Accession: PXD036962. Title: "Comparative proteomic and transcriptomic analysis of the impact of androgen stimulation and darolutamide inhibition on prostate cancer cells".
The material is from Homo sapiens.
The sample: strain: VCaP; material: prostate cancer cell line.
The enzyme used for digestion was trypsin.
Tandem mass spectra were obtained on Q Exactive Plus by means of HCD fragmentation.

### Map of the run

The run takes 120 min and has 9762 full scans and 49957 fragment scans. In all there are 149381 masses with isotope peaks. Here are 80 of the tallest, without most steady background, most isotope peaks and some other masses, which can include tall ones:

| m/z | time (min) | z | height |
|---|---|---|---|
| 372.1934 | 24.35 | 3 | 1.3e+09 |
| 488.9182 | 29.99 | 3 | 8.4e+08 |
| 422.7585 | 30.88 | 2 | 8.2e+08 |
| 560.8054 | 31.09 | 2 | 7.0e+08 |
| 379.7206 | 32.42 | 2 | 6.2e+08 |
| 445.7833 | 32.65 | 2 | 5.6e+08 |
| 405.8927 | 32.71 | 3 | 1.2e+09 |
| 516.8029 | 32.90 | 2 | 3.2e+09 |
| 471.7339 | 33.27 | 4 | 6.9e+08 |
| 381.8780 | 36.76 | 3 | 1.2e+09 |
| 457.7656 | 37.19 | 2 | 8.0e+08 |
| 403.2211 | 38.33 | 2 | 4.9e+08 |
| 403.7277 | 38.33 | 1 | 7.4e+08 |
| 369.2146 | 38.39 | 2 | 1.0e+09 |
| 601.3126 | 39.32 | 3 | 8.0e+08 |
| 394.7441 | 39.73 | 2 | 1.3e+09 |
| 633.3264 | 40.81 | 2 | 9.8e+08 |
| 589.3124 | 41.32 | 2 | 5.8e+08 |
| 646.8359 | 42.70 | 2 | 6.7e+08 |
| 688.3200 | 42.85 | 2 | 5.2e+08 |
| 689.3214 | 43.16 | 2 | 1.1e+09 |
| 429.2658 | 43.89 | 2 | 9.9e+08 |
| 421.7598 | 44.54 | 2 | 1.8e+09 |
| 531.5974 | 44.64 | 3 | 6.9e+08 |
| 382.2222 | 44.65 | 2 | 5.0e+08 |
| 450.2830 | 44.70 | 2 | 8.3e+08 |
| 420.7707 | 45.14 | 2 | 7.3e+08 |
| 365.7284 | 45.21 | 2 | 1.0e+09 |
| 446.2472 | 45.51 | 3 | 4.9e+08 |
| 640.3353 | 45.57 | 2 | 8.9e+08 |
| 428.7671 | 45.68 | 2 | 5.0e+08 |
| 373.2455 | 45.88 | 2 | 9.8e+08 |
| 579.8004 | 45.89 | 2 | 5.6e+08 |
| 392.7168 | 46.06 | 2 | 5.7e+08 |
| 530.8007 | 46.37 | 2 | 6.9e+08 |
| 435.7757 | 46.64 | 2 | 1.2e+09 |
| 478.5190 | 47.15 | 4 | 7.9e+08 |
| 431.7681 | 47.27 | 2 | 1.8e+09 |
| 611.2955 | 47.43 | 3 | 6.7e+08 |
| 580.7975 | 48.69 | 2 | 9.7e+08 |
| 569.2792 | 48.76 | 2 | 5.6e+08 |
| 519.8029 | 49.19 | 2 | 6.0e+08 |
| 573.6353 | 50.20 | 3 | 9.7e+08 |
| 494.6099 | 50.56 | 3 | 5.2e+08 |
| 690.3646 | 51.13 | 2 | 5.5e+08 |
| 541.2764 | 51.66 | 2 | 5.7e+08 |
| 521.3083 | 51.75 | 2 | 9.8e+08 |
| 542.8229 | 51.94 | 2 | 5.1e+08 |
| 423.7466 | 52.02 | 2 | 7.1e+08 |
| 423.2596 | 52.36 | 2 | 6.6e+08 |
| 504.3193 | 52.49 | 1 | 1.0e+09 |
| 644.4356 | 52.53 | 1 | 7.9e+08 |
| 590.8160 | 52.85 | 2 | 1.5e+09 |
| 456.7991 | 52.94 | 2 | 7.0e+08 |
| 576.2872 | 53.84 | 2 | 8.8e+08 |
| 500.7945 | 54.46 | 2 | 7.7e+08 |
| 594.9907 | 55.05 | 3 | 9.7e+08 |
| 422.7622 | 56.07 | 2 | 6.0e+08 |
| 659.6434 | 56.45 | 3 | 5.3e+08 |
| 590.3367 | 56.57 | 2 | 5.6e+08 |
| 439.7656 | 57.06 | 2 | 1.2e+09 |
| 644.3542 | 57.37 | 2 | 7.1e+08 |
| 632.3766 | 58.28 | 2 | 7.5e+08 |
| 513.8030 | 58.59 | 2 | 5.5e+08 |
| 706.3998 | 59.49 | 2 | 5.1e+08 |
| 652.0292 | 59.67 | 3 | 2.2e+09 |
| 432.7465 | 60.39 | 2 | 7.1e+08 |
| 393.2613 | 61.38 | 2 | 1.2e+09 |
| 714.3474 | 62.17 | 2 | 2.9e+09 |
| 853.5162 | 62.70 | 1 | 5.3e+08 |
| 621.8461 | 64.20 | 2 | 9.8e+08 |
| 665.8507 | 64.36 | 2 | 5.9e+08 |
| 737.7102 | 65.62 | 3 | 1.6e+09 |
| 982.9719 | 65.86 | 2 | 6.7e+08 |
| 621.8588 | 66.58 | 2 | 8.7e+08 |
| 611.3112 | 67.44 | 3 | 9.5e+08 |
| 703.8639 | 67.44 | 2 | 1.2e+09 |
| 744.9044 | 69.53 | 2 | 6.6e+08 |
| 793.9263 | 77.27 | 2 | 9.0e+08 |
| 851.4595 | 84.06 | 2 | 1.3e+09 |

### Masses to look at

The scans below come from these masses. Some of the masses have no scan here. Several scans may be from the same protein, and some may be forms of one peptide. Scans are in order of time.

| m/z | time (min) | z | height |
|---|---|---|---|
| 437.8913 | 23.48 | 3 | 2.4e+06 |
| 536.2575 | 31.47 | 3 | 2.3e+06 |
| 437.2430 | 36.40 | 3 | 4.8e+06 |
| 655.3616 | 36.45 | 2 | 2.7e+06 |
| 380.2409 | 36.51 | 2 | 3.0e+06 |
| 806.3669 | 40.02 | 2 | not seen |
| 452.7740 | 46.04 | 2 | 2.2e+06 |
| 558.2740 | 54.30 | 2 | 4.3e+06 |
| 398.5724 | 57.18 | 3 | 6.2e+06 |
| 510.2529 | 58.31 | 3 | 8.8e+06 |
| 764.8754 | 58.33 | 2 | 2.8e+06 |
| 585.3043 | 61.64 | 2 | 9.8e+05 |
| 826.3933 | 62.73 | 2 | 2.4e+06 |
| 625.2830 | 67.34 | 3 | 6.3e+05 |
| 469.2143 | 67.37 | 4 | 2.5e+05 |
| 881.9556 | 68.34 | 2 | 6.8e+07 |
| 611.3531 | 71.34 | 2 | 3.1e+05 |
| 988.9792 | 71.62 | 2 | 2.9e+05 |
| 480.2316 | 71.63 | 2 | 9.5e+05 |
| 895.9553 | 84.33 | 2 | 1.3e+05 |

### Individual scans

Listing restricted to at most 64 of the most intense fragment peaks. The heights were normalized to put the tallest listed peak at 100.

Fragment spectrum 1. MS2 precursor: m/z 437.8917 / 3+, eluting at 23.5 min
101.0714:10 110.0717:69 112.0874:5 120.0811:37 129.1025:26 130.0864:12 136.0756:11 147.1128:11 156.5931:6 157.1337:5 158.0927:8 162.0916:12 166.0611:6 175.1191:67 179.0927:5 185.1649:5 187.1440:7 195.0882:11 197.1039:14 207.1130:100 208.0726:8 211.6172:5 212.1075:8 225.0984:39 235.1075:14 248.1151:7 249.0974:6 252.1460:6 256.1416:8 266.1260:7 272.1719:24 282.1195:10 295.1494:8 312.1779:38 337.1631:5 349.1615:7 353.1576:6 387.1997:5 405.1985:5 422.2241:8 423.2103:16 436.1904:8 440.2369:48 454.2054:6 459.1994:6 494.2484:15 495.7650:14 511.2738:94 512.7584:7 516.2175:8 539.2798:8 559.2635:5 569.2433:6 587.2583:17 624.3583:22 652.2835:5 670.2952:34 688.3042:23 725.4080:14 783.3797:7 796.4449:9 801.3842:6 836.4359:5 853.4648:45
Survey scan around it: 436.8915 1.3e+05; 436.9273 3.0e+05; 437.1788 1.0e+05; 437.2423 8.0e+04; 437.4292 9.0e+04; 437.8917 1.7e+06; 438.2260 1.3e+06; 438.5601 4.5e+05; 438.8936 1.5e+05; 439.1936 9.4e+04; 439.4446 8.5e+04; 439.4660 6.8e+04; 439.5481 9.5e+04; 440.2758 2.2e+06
Assigned peaks:
175.1191: y1 +R
312.1779: y2 +H
156.5931: y2++
440.2369: y3 +Q
511.2738: y4 +A
256.1416: y4++
624.3583: y5 +L
725.4080: y6 +T
796.4449: y7 +A
853.4648: y8 +G
495.7650: y9++ +H
539.2798: y10++ +S
235.1075: b2 +SF
459.1994: b4 +SH
516.2175: b5 +G
587.2583: b6 +A
688.3042: b7 +T
801.3842: b8 +L
158.0927: y1-NH3
295.1494: y2-NH3
422.2241: y3-H2O
423.2103: y3-NH3
212.1075: y3-NH3++
494.2484: y4-NH3
836.4359: y8-NH3
569.2433: b6-H2O
670.2952: b7-H2O
783.3797: b8-H2O
207.1130: a2
559.2635: a6
195.0882: HG internal
197.1039: SH-CO internal
225.0984: SH internal
266.1260: QH internal
282.1195: SHG internal
337.1631: AQH internal
353.1576: SHGA internal
101.0714: Imm-Q
110.0717: Imm-H
112.0874: Imm-R-NH3
120.0811: Imm-F
First choice: SFSHGATLAQHR
Conf.: high
Lower-ranked matches: n/a

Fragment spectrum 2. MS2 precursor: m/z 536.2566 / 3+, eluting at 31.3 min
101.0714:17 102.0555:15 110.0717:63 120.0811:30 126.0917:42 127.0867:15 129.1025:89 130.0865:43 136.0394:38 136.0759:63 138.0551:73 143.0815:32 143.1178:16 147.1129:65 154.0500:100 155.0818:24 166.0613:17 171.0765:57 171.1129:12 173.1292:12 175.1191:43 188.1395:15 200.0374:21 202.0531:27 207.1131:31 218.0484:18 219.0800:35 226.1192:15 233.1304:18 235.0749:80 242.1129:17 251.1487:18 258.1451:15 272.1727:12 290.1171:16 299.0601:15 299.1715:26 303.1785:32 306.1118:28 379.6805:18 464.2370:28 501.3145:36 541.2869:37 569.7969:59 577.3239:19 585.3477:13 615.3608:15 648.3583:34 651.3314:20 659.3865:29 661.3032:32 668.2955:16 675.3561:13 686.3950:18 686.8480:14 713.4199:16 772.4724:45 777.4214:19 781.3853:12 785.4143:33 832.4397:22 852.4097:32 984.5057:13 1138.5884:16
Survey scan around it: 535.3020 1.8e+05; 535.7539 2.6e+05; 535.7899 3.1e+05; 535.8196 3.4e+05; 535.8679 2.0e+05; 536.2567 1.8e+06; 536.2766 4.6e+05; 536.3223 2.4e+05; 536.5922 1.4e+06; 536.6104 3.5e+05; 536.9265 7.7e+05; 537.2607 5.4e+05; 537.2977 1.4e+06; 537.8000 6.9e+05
Assigned peaks:
147.1129: y1 +K
464.2370: y4 +STE
577.3239: y5 +I
648.3583: y6 +A
785.4143: y7 +H
984.5057: y9 +AQ
541.2869: y10++ +P
1138.5884: y11 +G
569.7969: y11++
651.3314: y12++ +Y
686.8480: y13++ +A
235.0749: b2 +SM(ox)
306.1118: b3 +A
129.1025: y1-H2O
130.0865: y1-NH3
258.1451: y2-H2O
171.0765: b2-CH4SO
242.1129: b3-CH4SO
226.1192: GPA internal
101.0714: Imm-Q
102.0555: Imm-E
110.0717: Imm-H
136.0759: Imm-Y
First choice: SM(ox)AYGPAQHAISTEK
Conf.: high
Lower-ranked matches: n/a

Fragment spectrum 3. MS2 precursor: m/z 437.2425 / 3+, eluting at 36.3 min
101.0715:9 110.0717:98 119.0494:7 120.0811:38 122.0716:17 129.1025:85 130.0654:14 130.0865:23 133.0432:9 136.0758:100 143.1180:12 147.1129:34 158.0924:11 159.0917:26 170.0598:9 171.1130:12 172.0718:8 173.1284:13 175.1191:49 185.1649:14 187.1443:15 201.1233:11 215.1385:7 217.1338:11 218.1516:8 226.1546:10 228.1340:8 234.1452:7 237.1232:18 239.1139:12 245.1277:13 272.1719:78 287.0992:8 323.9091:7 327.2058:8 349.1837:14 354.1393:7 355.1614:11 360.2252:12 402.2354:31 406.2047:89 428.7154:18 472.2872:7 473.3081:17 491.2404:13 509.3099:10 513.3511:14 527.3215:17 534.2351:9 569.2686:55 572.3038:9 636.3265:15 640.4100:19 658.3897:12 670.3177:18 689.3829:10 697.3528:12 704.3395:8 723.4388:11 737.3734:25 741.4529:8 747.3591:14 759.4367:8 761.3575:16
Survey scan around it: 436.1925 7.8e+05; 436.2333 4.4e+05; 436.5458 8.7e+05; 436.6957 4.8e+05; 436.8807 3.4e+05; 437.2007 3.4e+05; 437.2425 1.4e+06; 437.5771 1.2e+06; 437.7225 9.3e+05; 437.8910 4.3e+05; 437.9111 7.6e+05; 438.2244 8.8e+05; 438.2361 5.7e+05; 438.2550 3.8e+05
Assigned peaks:
175.1191: y1 +R
349.1837: y3 +SS
406.2047: y4 +G
569.2686: y5 +Y
670.3177: y6 +T
226.1546: b2 +KP
327.2058: b3 +T
527.3215: b5 +VT
640.4100: b6 +L
741.4529: b7 +T
158.0924: y1-NH3
245.1277: y2-NH3
509.3099: b5-H2O
723.4388: b7-H2O
136.0758: Imm-Y
First choice: KPTVTLTYGSSR
Conf.: high
Lower-ranked matches: n/a

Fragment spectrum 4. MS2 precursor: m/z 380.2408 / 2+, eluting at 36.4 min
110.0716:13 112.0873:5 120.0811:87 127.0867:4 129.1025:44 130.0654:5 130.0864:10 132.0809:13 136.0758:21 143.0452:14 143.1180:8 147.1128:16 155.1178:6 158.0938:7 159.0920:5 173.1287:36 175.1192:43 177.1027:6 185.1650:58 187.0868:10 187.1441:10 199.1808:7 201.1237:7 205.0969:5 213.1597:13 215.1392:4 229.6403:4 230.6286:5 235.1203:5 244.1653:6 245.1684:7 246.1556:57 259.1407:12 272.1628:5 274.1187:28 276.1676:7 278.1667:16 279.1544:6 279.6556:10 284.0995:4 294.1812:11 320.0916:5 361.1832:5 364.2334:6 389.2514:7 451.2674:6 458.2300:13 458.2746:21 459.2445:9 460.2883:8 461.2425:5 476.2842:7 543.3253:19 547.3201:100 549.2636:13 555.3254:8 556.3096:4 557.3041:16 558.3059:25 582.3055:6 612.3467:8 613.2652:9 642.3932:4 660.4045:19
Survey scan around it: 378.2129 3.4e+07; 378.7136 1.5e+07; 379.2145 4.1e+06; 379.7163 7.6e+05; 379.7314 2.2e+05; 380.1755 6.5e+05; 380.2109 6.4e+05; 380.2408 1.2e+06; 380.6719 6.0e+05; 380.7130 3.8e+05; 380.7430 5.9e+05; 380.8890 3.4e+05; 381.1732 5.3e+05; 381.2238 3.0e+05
Assigned peaks:
175.1192: y1 +R
276.1676: y2 +T
389.2514: y3 +I
460.2883: y4 +A
547.3201: y5 +S
660.4045: y6 +L
213.1597: b2 +VL
158.0938: y1-NH3
259.1407: y2-NH3
642.3932: y6-H2O
185.1650: a2
272.1628: LSA internal
112.0873: Imm-R-NH3
First choice: VLSAITR
Conf.: high
Lower-ranked matches: n/a

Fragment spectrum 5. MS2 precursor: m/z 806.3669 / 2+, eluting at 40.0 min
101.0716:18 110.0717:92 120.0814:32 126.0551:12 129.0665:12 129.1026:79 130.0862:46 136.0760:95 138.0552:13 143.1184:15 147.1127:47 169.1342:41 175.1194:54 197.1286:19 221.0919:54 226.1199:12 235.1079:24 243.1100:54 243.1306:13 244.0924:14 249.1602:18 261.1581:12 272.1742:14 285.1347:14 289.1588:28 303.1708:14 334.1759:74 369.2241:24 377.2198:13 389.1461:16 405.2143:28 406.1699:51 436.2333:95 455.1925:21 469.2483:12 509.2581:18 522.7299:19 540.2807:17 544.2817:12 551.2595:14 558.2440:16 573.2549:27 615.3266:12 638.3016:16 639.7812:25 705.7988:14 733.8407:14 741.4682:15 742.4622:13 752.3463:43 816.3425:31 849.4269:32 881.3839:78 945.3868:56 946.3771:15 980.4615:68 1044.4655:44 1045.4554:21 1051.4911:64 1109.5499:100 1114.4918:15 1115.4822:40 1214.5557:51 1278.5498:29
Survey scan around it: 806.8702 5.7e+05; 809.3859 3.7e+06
Assigned peaks:
175.1194: y1 +R
289.1588: y2 +N
573.2549: y4 +HM(ox)
816.3425: y6 +NE
945.3868: y7 +E
1044.4655: y8 +V
522.7299: y8++
1115.4822: y9 +A
558.2440: y9++
1278.5498: y10 +Y
639.7812: y10++
221.0919: b2 +YG
334.1759: b3 +I
509.2581: y4-CH4SO
638.3016: y5-CH4SO
752.3463: y6-CH4SO
881.3839: y7-CH4SO
1051.4911: y9-CH4SO
1214.5557: y10-CH4SO
405.2143: GIYA internal
110.0717: Imm-H
136.0760: Imm-Y
First choice: YGIYAVENEHM(ox)NR
Conf.: high
Lower-ranked matches: n/a

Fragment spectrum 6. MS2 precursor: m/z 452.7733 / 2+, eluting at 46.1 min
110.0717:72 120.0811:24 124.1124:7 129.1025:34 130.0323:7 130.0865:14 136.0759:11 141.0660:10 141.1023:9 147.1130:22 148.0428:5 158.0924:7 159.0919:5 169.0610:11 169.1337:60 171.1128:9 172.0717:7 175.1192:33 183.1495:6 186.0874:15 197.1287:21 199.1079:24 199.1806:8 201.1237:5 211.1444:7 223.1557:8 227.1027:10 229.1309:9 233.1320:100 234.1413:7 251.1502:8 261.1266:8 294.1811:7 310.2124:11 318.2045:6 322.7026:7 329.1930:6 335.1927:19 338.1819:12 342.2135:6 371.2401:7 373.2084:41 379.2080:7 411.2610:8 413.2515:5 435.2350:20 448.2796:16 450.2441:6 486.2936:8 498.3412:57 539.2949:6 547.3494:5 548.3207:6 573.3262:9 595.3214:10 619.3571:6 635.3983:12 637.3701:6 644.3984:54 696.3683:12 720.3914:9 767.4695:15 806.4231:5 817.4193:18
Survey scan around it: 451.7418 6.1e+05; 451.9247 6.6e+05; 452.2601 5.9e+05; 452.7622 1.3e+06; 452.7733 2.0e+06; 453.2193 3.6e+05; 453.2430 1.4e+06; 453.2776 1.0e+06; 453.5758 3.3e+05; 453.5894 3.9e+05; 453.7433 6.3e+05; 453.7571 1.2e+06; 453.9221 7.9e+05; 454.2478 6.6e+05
Assigned peaks:
175.1192: y1 +R
498.3412: y4 +PIL
635.3983: y5 +H
318.2045: y5++
199.1079: b2 +(fo)-VA
158.0924: y1-NH3
171.1128: a2
110.0717: Imm-H
First choice: (fo)-VAAHPILR
Conf.: medium
Lower-ranked matches: n/a

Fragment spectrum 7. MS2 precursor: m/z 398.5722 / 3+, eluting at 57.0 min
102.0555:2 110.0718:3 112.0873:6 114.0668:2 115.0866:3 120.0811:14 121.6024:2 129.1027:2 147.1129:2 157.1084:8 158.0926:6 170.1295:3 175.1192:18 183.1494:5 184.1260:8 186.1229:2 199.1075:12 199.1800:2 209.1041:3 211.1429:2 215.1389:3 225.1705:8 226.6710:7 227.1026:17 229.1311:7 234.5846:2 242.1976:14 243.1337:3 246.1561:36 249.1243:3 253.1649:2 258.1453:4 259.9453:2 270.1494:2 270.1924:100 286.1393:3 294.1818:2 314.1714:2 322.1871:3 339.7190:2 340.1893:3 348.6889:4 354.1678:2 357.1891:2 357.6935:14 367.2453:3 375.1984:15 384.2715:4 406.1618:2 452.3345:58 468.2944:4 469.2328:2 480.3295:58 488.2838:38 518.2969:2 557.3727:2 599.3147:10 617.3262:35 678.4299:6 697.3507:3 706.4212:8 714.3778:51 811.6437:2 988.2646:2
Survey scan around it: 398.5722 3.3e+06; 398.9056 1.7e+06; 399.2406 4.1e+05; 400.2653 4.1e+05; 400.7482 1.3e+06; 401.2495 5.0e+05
Assigned peaks:
175.1192: y1 +R
246.1561: y2 +A
375.1984: y3 +E
488.2838: y4 +L
617.3262: y5 +E
714.3778: y6 +P
357.6935: y6++
270.1924: b2 +RI
367.2453: b3 +P
184.1260: b3++
480.3295: b4 +I
706.4212: b6 +PE
157.1084: y1-H2O
158.0926: y1-NH3
229.1311: y2-NH3
357.1891: y3-H2O
599.3147: y5-H2O
697.3507: y6-NH3
348.6889: y6-H2O++
253.1649: b2-NH3
242.1976: a2
452.3345: a4
678.4299: a6
183.1494: IP-CO internal
199.1075: PE-CO internal
211.1429: IP internal
215.1389: EL-CO internal
227.1026: PE internal
243.1337: EL internal
314.1714: LEA internal
340.1893: IPE internal
469.2328: PELE internal
102.0555: Imm-E
112.0873: Imm-R-NH3
First choice: RIPIPELEAR
Conf.: high
Lower-ranked matches: n/a

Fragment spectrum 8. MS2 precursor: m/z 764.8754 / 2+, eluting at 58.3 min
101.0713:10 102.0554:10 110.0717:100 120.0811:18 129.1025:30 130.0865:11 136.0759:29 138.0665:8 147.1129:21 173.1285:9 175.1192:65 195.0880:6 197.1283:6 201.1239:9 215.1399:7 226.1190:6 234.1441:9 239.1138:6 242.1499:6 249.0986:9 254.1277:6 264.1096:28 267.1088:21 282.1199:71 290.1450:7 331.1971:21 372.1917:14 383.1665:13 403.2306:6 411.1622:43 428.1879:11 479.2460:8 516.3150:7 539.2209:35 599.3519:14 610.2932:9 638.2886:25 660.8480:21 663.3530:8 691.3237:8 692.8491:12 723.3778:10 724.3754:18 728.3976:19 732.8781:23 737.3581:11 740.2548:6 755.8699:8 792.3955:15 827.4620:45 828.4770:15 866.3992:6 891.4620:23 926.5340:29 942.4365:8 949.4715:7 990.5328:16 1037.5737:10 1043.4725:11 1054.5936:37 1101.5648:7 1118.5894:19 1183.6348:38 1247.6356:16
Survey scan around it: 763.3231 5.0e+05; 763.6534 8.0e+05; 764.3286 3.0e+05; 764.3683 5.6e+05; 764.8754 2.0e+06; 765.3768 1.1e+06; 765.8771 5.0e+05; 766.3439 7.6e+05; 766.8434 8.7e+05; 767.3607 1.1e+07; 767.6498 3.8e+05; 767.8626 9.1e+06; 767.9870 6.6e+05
Assigned peaks:
175.1192: y1 +R
290.1450: y2 +D
403.2306: y3 +L
516.3150: y4 +L
663.3530: y5 +M(ox)
792.3955: y6 +E
891.4620: y7 +V
990.5328: y8 +V
1118.5894: y9 +Q
1247.6356: y10 +E
692.8491: y11++ +H
282.1199: b3 +SGH
411.1622: b4 +E
539.2209: b5 +Q
638.2886: b6 +V
737.3581: b7 +V
866.3992: b8 +E
599.3519: y5-CH4SO
728.3976: y6-CH4SO
827.4620: y7-CH4SO
926.5340: y8-CH4SO
1054.5936: y9-CH4SO
1101.5648: y9-NH3
1183.6348: y10-CH4SO
660.8480: y11-CH4SO++
264.1096: b3-H2O
254.1277: a3
383.1665: a4
610.2932: a6
732.8781: prec-CH4SO++
755.8699: prec-H2O++
195.0880: GH internal
239.1138: HE-CO internal
249.0986: HE-H2O internal
267.1088: HE internal
101.0713: Imm-Q
102.0554: Imm-E
110.0717: Imm-H
First choice: SGHEQVVEM(ox)LLDR
Conf.: high
Lower-ranked matches: n/a

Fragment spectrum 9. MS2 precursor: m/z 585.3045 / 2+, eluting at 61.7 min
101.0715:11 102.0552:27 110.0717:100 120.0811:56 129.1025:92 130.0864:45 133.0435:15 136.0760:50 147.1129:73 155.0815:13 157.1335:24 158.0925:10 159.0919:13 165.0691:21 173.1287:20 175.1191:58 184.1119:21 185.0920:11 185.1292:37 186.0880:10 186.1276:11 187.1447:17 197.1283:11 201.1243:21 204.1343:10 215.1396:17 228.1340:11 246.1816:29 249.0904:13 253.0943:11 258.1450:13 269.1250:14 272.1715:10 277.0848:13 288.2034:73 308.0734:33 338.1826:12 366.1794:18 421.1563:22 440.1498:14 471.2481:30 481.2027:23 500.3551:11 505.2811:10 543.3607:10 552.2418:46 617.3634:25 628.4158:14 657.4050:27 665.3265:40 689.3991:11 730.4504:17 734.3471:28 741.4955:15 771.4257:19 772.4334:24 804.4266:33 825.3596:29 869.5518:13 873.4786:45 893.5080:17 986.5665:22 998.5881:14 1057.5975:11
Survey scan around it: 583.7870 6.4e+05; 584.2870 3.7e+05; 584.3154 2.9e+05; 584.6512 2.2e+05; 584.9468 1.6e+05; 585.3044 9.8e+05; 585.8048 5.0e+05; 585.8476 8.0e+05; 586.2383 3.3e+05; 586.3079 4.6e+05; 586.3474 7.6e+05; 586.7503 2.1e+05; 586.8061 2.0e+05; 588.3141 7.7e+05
Assigned peaks:
147.1129: y1 +K
246.1816: y2 +V
505.2811: y4 +C(cam)V
689.3991: y6 +AL
804.4266: y7 +D
471.2481: y8++ +H
366.1794: b3 +(fo)-SLH
481.2027: b4 +D
552.2418: b5 +A
665.3265: b6 +L
825.3596: b7 +C(cam)
129.1025: y1-H2O
130.0864: y1-NH3
201.1243: a2
338.1826: a3
110.0717: Imm-H
133.0435: Imm-C(cam)
First choice: (fo)-SLHDALC(cam)VVK
Conf.: medium
Lower-ranked matches: S(fo)LHDALC(cam)VVK - very low
Same sequence; the site is what is uncertain.

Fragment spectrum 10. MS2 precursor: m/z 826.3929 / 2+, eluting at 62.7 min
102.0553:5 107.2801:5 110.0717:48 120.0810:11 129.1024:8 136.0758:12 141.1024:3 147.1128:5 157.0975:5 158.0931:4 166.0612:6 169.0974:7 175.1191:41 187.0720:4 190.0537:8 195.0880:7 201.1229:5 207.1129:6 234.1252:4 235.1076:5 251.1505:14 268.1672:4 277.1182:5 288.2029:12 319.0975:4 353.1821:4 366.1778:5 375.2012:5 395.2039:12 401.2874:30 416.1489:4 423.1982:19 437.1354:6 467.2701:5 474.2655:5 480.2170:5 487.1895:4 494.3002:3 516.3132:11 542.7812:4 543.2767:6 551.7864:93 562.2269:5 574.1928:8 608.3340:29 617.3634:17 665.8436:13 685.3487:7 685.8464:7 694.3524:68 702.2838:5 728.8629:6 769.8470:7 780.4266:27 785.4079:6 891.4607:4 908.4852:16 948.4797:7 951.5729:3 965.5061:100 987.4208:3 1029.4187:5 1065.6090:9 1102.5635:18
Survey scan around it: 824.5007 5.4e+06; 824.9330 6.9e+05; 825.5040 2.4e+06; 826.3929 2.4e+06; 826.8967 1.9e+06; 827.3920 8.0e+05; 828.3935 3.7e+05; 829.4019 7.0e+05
Assigned peaks:
175.1191: y1 +R
288.2029: y2 +L
401.2874: y3 +L
516.3132: y4 +D
617.3634: y5 +T
780.4266: y6 +Y
908.4852: y7 +Q
965.5061: y8 +G
1102.5635: y9 +H
551.7864: y9++
608.3340: y10++ +I
665.8436: y11++ +D
694.3524: y12++ +G
769.8470: y13++ +C(triox)
437.1354: b4
158.0931: y1-NH3
891.4607: y7-NH3
948.4797: y8-NH3
542.7812: y9-H2O++
543.2767: y9-NH3++
685.3487: y12-H2O++
685.8464: y12-NH3++
195.0880: HG internal
251.1505: IH internal
366.1778: DIH internal
423.1982: GDIH internal
110.0717: Imm-H
136.0758: Imm-Y
First choice: IC(triox)GDIHGQYTDLLR
Conf.: fairly high
Lower-ranked matches: n/a

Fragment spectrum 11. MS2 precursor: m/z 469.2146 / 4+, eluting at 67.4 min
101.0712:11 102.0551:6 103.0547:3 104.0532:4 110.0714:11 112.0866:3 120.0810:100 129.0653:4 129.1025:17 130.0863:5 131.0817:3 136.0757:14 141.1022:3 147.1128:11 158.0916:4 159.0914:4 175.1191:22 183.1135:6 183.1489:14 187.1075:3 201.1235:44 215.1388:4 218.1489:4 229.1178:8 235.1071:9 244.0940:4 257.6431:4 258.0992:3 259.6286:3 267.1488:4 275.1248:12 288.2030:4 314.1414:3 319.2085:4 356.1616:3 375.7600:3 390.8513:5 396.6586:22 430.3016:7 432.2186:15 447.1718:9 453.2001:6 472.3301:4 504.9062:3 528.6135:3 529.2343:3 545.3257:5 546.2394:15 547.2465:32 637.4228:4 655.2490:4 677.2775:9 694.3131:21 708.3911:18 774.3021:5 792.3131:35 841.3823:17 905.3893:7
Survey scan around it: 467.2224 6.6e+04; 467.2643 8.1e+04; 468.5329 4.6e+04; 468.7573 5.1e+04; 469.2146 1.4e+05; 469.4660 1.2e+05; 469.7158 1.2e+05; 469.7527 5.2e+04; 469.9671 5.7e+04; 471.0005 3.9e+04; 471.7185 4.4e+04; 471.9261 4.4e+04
Assigned peaks:
175.1191: y1 +R
432.2186: y3 +QE
547.2465: y4 +D
694.3131: y5 +F
841.3823: y6 +F
275.1248: b2 +HH
447.1718: b4 +GD
546.2394: b5 +V
677.2775: b6 +M
792.3131: b7 +D
396.6586: b7++
905.3893: b8 +L
453.2001: b8++
158.0916: y1-NH3
529.2343: y4-H2O
774.3021: b7-H2O
201.1235: DL-CO internal
229.1178: DL internal
244.0940: DQ internal
101.0712: Imm-Q
102.0551: Imm-E
104.0532: Imm-M
110.0714: Imm-H
112.0866: Imm-R-NH3
120.0810: Imm-F
First choice: HHGDVMDLQFFDQER
Conf.: high
Lower-ranked matches: n/a

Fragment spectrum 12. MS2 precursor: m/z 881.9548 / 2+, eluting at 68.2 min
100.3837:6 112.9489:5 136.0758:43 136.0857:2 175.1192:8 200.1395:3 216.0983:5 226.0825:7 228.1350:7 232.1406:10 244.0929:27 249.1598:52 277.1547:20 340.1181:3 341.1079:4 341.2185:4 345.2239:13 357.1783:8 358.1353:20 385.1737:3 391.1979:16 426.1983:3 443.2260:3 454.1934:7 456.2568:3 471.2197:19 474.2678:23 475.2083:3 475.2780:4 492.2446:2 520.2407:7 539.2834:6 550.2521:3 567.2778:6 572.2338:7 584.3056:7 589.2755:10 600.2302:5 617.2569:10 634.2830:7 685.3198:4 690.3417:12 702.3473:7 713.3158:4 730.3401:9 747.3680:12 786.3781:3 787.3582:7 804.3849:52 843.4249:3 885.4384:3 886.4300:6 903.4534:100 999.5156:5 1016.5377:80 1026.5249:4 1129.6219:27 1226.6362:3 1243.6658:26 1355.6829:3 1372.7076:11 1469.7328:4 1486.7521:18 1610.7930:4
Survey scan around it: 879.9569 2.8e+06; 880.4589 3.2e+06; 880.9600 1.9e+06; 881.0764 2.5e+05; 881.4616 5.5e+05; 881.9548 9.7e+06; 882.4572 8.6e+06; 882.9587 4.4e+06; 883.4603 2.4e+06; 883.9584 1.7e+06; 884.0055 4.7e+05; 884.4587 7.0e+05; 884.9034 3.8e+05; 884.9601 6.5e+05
Assigned peaks:
175.1192: y1 +R
232.1406: y2 +G
345.2239: y3 +L
474.2678: y4 +E
690.3417: y6 +TD
804.3849: y7 +N
903.4534: y8 +V
1016.5377: y9 +I
1129.6219: y10 +L
1243.6658: y11 +N
1372.7076: y12 +E
1486.7521: y13 +N
277.1547: b2 +YI
391.1979: b3 +N
520.2407: b4 +E
634.2830: b5 +N
747.3680: b6 +L
456.2568: y4-H2O
786.3781: y7-H2O
787.3582: y7-NH3
885.4384: y8-H2O
886.4300: y8-NH3
443.2260: y8-H2O++
999.5156: y9-NH3
1226.6362: y11-NH3
1355.6829: y12-NH3
1469.7328: y13-NH3
617.2569: b5-NH3
730.3401: b6-NH3
843.4249: b7-NH3
249.1598: a2
492.2446: a4
200.1395: IN-CO internal
216.0983: NT internal
226.0825: NE-H2O internal
228.1350: IN internal
244.0929: NE internal
341.2185: NLI internal
357.1783: INE internal
358.1353: NEN internal
471.2197: INEN internal
136.0758: Imm-Y
First choice: YINENLIVNTDELGR
Conf.: high
Lower-ranked matches: n/a

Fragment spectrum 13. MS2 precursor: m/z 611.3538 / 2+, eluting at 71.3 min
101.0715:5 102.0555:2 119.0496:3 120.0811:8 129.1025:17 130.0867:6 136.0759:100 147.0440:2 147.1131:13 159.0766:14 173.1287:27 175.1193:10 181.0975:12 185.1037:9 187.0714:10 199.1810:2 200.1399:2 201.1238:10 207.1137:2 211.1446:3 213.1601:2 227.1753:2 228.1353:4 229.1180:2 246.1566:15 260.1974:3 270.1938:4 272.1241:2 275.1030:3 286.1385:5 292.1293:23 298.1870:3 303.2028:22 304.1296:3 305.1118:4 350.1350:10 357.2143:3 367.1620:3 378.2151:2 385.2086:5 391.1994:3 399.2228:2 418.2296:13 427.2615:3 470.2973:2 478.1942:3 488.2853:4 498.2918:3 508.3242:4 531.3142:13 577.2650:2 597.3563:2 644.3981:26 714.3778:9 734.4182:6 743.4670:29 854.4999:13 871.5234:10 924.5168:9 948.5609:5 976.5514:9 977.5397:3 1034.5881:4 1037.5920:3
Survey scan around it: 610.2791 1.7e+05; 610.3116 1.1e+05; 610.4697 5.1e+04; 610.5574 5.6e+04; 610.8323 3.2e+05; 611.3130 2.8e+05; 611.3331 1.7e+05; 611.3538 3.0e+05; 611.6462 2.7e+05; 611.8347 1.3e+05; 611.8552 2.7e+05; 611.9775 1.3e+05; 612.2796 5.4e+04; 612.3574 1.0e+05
Against scan 7, this peptide measures about 28.00 Da heavier. Shared peaks include that scan's y1, y2, y4 and y6. Moved by the same mass: that scan's b2 to 298.1870, b4 to 508.3242, b6 to 734.4182.
Assigned peaks:
175.1193: y1 +R
246.1566: y2 +A
488.2853: y4 +LE
714.3778: y6 +PE
924.5168: y8 +PI
1037.5920: y9 +I
185.1037: b1 +(fo)-R
298.1870: b2 +I
508.3242: b4 +PI
734.4182: b6 +PE
976.5514: b8 +LE
378.2151: b3-NH3
270.1938: a2
102.0555: Imm-E
First choice: (fo)-RIPIPELEAR
Conf.: fairly high
Lower-ranked matches: n/a

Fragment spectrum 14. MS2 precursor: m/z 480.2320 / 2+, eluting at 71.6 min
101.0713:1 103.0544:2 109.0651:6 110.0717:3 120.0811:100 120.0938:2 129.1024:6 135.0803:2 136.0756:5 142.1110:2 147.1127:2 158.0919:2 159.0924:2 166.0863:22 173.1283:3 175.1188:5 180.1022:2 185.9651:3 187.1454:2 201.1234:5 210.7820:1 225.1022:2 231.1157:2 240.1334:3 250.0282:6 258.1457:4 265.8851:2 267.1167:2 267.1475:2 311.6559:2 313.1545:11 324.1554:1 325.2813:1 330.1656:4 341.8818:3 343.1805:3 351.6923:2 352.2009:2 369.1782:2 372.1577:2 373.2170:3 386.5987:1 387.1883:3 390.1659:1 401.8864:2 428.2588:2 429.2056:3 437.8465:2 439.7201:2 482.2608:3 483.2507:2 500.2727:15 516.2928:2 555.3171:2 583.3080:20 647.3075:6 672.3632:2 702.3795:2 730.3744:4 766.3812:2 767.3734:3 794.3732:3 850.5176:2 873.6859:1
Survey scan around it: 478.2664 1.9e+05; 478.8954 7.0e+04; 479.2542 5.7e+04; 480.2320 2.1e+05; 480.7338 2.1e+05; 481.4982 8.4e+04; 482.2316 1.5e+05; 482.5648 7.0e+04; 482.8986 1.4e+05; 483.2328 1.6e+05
Assigned peaks:
166.0863: y1 +F
313.1545: y2 +F
258.1457: b2 +KE
387.1883: b3 +E
500.2727: b4 +L
647.3075: b5 +M(ox)
324.1554: b5++
794.3732: b6 +F
240.1334: b2-H2O
369.1782: b3-H2O
482.2608: b4-H2O
483.2507: b4-NH3
583.3080: b5-CH4SO
730.3744: b6-CH4SO
766.3812: a6
120.0811: Imm-F
First choice: KEELM(ox)FF
Conf.: high
Lower-ranked matches: n/a

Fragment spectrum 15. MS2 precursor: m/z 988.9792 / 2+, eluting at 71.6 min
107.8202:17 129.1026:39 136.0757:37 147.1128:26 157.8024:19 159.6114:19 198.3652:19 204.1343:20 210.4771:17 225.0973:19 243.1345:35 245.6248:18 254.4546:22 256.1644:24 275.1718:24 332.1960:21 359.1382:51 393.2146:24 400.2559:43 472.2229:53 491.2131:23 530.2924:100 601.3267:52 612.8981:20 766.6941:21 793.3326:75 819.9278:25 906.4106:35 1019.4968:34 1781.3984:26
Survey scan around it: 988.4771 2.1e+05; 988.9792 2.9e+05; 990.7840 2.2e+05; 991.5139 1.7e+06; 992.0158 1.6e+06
Assigned peaks: -
First choice: unassigned

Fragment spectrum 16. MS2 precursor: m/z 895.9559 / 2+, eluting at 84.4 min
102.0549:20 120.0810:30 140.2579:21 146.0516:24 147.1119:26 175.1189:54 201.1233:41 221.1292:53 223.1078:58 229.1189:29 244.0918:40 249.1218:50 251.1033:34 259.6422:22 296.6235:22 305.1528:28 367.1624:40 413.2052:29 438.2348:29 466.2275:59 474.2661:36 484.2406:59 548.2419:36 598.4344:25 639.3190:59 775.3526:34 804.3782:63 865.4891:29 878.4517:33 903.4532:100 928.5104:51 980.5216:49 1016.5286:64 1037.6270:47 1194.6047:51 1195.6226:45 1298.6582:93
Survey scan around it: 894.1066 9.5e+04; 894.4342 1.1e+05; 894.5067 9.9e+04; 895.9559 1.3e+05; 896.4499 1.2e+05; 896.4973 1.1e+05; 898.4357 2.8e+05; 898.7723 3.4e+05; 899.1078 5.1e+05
Relative to scan 12, the neutral mass is about 28.00 Da heavier. Shared peaks include scan 12's y1, y4, y7, y8 and y9. Moved by the same mass: scan 12's b2 to 305.1528, b4 to 548.2419, b6 to 775.3526.
Assigned peaks:
175.1189: y1 +R
474.2661: y4 +ELG
804.3782: y7 +NTD
903.4532: y8 +V
1016.5286: y9 +I
305.1528: b2 +(fo)-YI
548.2419: b4 +NE
775.3526: b6 +NL
102.0549: Imm-E
First choice: (fo)-YINENLIVNTDELGR
Conf.: fairly high
Lower-ranked matches: n/a

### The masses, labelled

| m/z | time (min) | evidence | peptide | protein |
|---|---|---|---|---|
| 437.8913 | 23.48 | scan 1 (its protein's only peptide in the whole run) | SFSHGATLAQHR | ZNF358 (rests on one peptide) |
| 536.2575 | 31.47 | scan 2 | SM(ox)AYGPAQHAISTEK | PHPT1 |
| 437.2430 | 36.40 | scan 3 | KPTVTLTYGSSR | ZC3H14 |
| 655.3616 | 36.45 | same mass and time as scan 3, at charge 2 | KPTVTLTYGSSR | ZC3H14 |
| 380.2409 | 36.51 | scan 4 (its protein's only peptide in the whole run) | VLSAITR | PEX6 (rests on one peptide) |
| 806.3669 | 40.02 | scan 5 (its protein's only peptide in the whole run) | YGIYAVENEHM(ox)NR | VTI1B (rests on one peptide) |
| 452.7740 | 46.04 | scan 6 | (fo)-VAAHPILR (uncertain) | SNX6, if the peptide is right |
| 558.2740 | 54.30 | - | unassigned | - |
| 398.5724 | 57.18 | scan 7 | RIPIPELEAR | PMPCB |
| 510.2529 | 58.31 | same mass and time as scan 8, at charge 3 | SGHEQVVEM(ox)LLDR | ANK3 |
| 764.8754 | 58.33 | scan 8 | SGHEQVVEM(ox)LLDR | ANK3 |
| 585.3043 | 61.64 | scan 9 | (fo)-SLHDALC(cam)VVK (site uncertain) | TCP1 |
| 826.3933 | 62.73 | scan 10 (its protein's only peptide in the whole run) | IC(triox)GDIHGQYTDLLR | PPP1CB (rests on one peptide) |
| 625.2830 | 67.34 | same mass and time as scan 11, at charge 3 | HHGDVMDLQFFDQER | NUP43 |
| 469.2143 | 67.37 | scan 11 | HHGDVMDLQFFDQER | NUP43 |
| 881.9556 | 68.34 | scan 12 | YINENLIVNTDELGR | TCP1 |
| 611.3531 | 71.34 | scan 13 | (fo)-RIPIPELEAR | PMPCB |
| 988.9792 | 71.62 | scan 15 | unassigned | - |
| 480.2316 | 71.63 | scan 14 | KEELM(ox)FF | DSTN |
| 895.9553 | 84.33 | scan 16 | (fo)-YINENLIVNTDELGR | TCP1 |

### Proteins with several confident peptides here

- Scans 9, 12 and 16: 2 peptides of T-complex protein 1 subunit alpha (TCP1, P17987). These scans cover residues 131-145 and 391-400 of its 556 residues.